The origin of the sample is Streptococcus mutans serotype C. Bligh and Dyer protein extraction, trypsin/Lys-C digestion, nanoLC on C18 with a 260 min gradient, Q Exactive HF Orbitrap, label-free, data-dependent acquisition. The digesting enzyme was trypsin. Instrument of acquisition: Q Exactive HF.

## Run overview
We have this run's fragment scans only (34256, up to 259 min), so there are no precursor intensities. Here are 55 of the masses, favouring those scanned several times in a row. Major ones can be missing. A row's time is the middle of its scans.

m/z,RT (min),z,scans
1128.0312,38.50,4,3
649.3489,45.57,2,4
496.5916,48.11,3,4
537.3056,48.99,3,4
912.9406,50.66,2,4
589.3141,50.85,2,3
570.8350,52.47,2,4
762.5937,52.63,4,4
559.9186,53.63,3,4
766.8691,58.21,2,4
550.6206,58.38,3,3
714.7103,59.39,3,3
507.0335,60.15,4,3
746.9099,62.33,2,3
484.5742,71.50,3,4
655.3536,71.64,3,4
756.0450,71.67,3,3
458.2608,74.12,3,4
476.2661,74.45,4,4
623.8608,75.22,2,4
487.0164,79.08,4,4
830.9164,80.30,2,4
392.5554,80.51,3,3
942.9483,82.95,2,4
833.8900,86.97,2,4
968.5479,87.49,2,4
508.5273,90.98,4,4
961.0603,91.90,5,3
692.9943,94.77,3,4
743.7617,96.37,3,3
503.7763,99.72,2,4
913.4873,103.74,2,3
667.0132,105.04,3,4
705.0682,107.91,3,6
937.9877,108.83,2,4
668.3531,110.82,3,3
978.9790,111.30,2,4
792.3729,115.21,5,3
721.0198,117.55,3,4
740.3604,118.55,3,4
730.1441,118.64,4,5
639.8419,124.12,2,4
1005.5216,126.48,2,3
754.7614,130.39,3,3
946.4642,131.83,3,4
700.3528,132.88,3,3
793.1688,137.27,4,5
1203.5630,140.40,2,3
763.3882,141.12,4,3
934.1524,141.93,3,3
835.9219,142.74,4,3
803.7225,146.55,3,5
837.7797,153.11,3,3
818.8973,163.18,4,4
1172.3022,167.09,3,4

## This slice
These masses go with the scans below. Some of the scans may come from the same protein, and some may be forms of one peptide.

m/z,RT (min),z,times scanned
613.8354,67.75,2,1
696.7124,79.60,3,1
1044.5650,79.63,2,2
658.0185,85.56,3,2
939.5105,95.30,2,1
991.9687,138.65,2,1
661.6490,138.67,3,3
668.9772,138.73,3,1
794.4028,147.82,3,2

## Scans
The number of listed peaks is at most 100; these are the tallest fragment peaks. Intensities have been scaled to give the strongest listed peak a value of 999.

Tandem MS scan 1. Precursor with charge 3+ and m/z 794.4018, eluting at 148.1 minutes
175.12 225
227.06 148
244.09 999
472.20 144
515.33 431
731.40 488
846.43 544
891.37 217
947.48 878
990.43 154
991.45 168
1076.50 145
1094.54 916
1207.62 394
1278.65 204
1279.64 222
Fragment annotation:
ion	m/z
y1 +R	175.12
y4 +LVQ	515.33
y6 +TD	731.40
y7 +D	846.43
y8 +T	947.48
y9 +F	1094.54
y10 +L	1207.62
y11 +A	1278.65
b2 +DQ	244.09
b4 +VE	472.20
b8	891.37
b9 +V	990.43
b2-NH3	227.06
Interpretation: DQVEGAQYVIALFTDTDLVQR (high, 99%)
From: Nitroreductase family protein (IGS65_002115, A0AAX1K3F2)

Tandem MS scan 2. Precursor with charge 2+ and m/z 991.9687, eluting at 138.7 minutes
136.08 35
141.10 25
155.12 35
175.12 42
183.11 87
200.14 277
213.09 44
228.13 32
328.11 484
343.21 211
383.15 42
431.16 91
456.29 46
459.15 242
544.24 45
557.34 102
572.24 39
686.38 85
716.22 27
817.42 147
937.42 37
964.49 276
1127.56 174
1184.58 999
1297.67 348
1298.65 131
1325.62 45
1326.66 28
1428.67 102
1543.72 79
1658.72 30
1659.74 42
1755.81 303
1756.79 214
Fragment annotation:
ion	m/z
y1 +R	175.12
y3 +PA	343.21
y4 +L	456.29
y5 +T	557.34
y6 +E	686.38
y7 +M	817.42
y8 +F	964.49
y9 +Y	1127.56
y10 +G	1184.58
y11 +I	1297.67
y13 +DM	1543.72
y15 +PD	1755.81
b2 +NL	228.13
a2	200.14
int(PD)	213.09
int(PDD)	328.11
int(PDDM)	459.15
int(PDDMI)	572.24
Imm-Y	136.08
Interpretation: NLPDDMIGYFMETLPAR (high, 99%)
From: Nitroreductase family protein (IGS65_002115, A0AAX1K3F2)

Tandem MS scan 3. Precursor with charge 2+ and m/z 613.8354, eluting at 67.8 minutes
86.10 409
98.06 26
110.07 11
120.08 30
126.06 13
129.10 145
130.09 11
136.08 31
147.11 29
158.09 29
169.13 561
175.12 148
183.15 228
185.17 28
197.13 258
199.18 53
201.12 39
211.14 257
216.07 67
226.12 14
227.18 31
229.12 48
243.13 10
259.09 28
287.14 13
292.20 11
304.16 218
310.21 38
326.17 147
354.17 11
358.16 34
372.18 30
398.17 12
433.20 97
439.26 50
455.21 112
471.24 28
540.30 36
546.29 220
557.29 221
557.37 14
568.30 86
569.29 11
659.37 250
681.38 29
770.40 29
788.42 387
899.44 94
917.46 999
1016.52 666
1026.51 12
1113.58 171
Fragment annotation: none
Interpretation: none found

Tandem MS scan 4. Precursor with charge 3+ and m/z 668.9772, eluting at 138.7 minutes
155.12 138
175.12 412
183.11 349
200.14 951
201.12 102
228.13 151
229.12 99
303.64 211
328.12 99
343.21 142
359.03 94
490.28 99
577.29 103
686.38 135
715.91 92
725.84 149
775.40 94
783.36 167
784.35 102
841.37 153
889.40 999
Fragment annotation:
ion	m/z
y1 +R	175.12
y3 +PA	343.21
y12 2+	725.84
y13 2+ +D	783.36
y15 2+ +PD	889.40
b2 +NL	228.13
a2	200.14
int(PDD)	328.12
Interpretation: NLPDDMIGYFMETLPAR, carrying a sodium ion in place of a proton (+21.982 Da) at an undetermined site (low, 40%)
From: Nitroreductase family protein (IGS65_002115, A0AAX1K3F2), if the peptide is right

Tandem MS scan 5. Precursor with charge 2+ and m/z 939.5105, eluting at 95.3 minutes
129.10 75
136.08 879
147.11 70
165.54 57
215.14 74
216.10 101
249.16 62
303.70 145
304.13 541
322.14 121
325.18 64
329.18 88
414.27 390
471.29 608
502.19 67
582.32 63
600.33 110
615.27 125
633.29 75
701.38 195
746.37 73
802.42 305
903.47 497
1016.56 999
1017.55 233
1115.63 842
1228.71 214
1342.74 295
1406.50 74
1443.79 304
Fragment annotation: none
Interpretation: unassigned

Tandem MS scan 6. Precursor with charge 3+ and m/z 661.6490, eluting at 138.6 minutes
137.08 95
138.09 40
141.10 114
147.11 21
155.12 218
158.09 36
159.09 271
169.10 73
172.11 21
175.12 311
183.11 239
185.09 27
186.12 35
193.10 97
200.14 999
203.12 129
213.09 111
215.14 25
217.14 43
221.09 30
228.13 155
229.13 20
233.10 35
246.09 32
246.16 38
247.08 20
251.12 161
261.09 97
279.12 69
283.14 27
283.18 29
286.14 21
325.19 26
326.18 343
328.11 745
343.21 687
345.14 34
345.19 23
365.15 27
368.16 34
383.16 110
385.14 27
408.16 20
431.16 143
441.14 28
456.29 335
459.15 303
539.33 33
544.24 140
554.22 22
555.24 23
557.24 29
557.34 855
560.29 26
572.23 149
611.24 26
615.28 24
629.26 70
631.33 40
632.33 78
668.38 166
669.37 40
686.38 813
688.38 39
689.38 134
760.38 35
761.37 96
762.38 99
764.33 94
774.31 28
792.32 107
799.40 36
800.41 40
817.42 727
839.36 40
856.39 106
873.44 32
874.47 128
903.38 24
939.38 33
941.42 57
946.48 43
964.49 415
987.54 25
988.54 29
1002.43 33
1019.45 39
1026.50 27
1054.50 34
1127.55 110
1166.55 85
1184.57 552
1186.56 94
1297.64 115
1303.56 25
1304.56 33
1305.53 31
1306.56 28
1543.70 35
Same neutral mass as scan 2, at another charge and at about the same time. The peaks in common include that scan's y4, y5, y6, y7, y8, y9, y10 and y11.
Fragment annotation:
ion	m/z
y1 +R	175.12
y2 +A	246.16
y3 +P	343.21
y3 2+	172.11
y4 +L	456.29
y5 +T	557.34
y6 +E	686.38
y7 +M	817.42
y8 +F	964.49
y9 +Y	1127.55
y10 +G	1184.57
y11 +I	1297.64
b2 +NL	228.13
b5 +PDD	555.24
b8 +MIG	856.39
b9 +Y	1019.45
y1-NH3	158.09
y2-NH3	229.13
y3-NH3	326.18
y5-H2O	539.33
y6-H2O	668.38
y8-H2O	946.48
y10-H2O	1166.55
b8-NH3	839.36
b9-NH3	1002.43
a2	200.14
int(PA-CO)	141.10
int(PA)	169.10
int(PD-CO)	185.09
int(GY-CO)	193.10
int(PD)	213.09
int(TL)	215.14
int(GY)	221.09
int(ME-CO)	233.10
int(DM)	247.08
int(FM-CO)	251.12
int(ME)	261.09
int(FM)	279.12
int(PDD)	328.11
int(GYF)	368.16
int(FME)	408.16
int(PDDM)	459.15
int(PDDMI)	572.23
int(PDDMIG)	629.26
Interpretation: NLPDDMIGYFMETLPAR (high, 99%)
From: Nitroreductase family protein (IGS65_002115, A0AAX1K3F2)

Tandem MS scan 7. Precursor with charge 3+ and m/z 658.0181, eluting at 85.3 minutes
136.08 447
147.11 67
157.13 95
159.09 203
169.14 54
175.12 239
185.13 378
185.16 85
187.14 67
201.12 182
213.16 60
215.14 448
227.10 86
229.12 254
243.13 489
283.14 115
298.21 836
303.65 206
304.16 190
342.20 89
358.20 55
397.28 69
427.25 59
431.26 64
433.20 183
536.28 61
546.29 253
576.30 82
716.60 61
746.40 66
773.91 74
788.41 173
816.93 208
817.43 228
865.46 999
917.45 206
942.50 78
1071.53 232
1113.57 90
Fragment annotation: none
Interpretation: no reliable match

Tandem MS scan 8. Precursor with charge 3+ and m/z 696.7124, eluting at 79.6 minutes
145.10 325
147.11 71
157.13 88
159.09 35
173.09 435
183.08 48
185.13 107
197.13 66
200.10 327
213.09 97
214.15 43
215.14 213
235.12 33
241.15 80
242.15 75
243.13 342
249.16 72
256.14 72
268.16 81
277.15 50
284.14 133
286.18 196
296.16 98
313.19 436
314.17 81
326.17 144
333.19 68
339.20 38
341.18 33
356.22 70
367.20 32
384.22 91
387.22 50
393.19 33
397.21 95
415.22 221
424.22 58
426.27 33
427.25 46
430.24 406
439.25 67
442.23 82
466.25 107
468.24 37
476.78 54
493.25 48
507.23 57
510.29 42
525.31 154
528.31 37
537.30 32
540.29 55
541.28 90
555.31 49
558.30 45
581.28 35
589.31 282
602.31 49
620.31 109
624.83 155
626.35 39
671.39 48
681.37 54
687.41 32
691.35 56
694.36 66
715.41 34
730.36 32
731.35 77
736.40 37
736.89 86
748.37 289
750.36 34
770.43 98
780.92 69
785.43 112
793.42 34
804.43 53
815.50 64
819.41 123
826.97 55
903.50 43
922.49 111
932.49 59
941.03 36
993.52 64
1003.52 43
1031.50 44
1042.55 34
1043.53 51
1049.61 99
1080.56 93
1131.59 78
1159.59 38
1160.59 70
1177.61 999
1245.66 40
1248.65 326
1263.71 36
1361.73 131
Fragment annotation:
ion	m/z
y1 +K	147.11
y2 +W	333.19
y3 +P	430.24
y4 +Q	558.30
y5 +I	671.39
y6 +N	785.43
y7 +H	922.49
y8 +A	993.52
y9 +S	1080.56
y10 +P	1177.61
y10 2+	589.31
y11 +A	1248.65
y11 2+	624.83
y12 +L	1361.73
y12 2+	681.37
y14 2+ +AQ	780.92
b2 +TA	173.09
b3 +I	286.18
b4 +E	415.22
b5 +I	528.31
y4-H2O	540.29
y4-NH3	541.28
y10-H2O	1159.59
y10-NH3	1160.59
y13-H2O 2+	736.40
y13-NH3 2+	736.89
b3-H2O	268.16
b4-H2O	397.21
b5-H2O	510.29
a2	145.10
a4	387.22
int(AI-CO)	157.13
int(AI)	185.13
int(AQ)	200.10
int(QL-CO)	214.15
int(IE-CO)	215.14
int(QL)	242.15
int(IE)	243.13
int(PW-CO)	256.14
int(PW)	284.14
int(AIE-H2O)	296.16
int(IAQ)	313.19
int(AIE)	314.17
int(IQP)	339.20
int(IEI)	356.22
int(AQLA)	384.22
int(PSAH)	393.19
int(IAQL)	426.27
int(AIEI)	427.25
int(EIAQ)	442.23
int(HNIQ)	493.25
int(PSAHN)	507.23
int(PSAHNI)	620.31
Imm-W	159.09
Interpretation: TAIEIAQLAPSAHNIQPWK (high, 99%)
From: Nitroreductase family protein (IGS65_002115, A0AAX1K3F2)

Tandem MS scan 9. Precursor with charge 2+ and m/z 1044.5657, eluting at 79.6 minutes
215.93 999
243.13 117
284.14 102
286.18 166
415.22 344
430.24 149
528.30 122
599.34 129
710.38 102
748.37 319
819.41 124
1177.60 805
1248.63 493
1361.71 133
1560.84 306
The same neutral mass as scan 8, in a different charge state and at about the same time. Shared peaks include that scan's b3, b4, b5, y3, y10, y11 and y12.
Fragment annotation:
ion	m/z
y3 +PWK	430.24
y10	1177.60
y11 +A	1248.63
y12 +L	1361.71
y14 +AQ	1560.84
b3 +TAI	286.18
b4 +E	415.22
b5 +I	528.30
b6 +A	599.34
b7-NH3	710.38
int(IE)	243.13
int(PW)	284.14
Interpretation: TAIEIAQLAPSAHNIQPWK (fairly high, 90%)
From: Nitroreductase family protein (IGS65_002115, A0AAX1K3F2)

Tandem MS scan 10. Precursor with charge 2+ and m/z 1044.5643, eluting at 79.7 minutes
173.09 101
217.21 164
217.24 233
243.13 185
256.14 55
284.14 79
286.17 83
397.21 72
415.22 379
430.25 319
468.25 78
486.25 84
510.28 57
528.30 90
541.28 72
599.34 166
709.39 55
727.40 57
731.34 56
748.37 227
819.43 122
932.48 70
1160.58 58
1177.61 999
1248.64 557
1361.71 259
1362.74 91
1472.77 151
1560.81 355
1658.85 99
Same neutral mass as scan 8, at another charge and at about the same time. The peaks in common include that scan's b2, b3, b4, b5, y3, y10, y11 and y12.
Fragment annotation:
ion	m/z
y3 +PWK	430.25
y10	1177.61
y11 +A	1248.64
y12 +L	1361.71
y14 +AQ	1560.81
b2 +TA	173.09
b3 +I	286.17
b4 +E	415.22
b5 +I	528.30
b6 +A	599.34
b7 +Q	727.40
b16	1658.85
y4-NH3	541.28
y10-NH3	1160.58
y13-NH3	1472.77
b4-H2O	397.21
b5-H2O	510.28
b7-H2O	709.39
int(IE)	243.13
int(PW-CO)	256.14
int(PW)	284.14
Interpretation: TAIEIAQLAPSAHNIQPWK (high, 99%)
From: Nitroreductase family protein (IGS65_002115, A0AAX1K3F2)

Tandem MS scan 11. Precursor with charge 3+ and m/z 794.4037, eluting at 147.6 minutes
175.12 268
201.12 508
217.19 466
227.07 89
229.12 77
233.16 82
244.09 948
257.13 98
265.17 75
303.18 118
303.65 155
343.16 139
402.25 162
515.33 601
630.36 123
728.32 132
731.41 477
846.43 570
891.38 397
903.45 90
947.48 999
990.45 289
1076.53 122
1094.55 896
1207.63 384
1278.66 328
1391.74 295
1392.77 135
The same precursor as scan 1. The peaks in common include scan 1's y1, y4, y6, y7, y8, y9, y10 and y11.
Fragment annotation:
ion	m/z
y1 +R	175.12
y2 +Q	303.18
y3 +V	402.25
y4 +L	515.33
y5 +D	630.36
y6 +T	731.41
y7 +D	846.43
y8 +T	947.48
y9 +F	1094.55
y10 +L	1207.63
y11 +A	1278.66
y12 +I	1391.74
b2 +DQ	244.09
b3 +V	343.16
b7	728.32
b8 +Y	891.38
b9 +V	990.45
y9-H2O	1076.53
b2-NH3	227.07
int(VE-CO)	201.12
int(VE)	229.12
int(GAQ)	257.13
Interpretation: DQVEGAQYVIALFTDTDLVQR (high, 99%)
From: Nitroreductase family protein (IGS65_002115, A0AAX1K3F2)

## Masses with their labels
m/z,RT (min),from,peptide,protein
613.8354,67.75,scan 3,unassigned,-
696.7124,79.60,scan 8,TAIEIAQLAPSAHNIQPWK,Nitroreductase family protein (A0AAX1K3F2)
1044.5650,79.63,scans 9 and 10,TAIEIAQLAPSAHNIQPWK,Nitroreductase family protein (A0AAX1K3F2)
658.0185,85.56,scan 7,unassigned,-
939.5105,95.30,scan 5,unassigned,-
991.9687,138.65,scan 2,NLPDDMIGYFMETLPAR,Nitroreductase family protein (A0AAX1K3F2)
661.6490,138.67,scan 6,NLPDDMIGYFMETLPAR,Nitroreductase family protein (A0AAX1K3F2)
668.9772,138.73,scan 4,"NLPDDMIGYFMETLPAR, carrying a sodium ion in place of a proton (+21.982 Da) at an undetermined site (only a guess)","Nitroreductase family protein (A0AAX1K3F2), if the peptide is right"
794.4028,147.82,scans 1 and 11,DQVEGAQYVIALFTDTDLVQR,Nitroreductase family protein (A0AAX1K3F2)

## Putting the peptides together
- Scans 1, 2, 6, 8, 9, 10 and 11: 3 peptides of Nitroreductase family protein (IGS65_002115, A0AAX1K3F2). These scans cover residues 28-46, 67-87 and 98-114 of its 200 residues. Scan 4 may belong here too.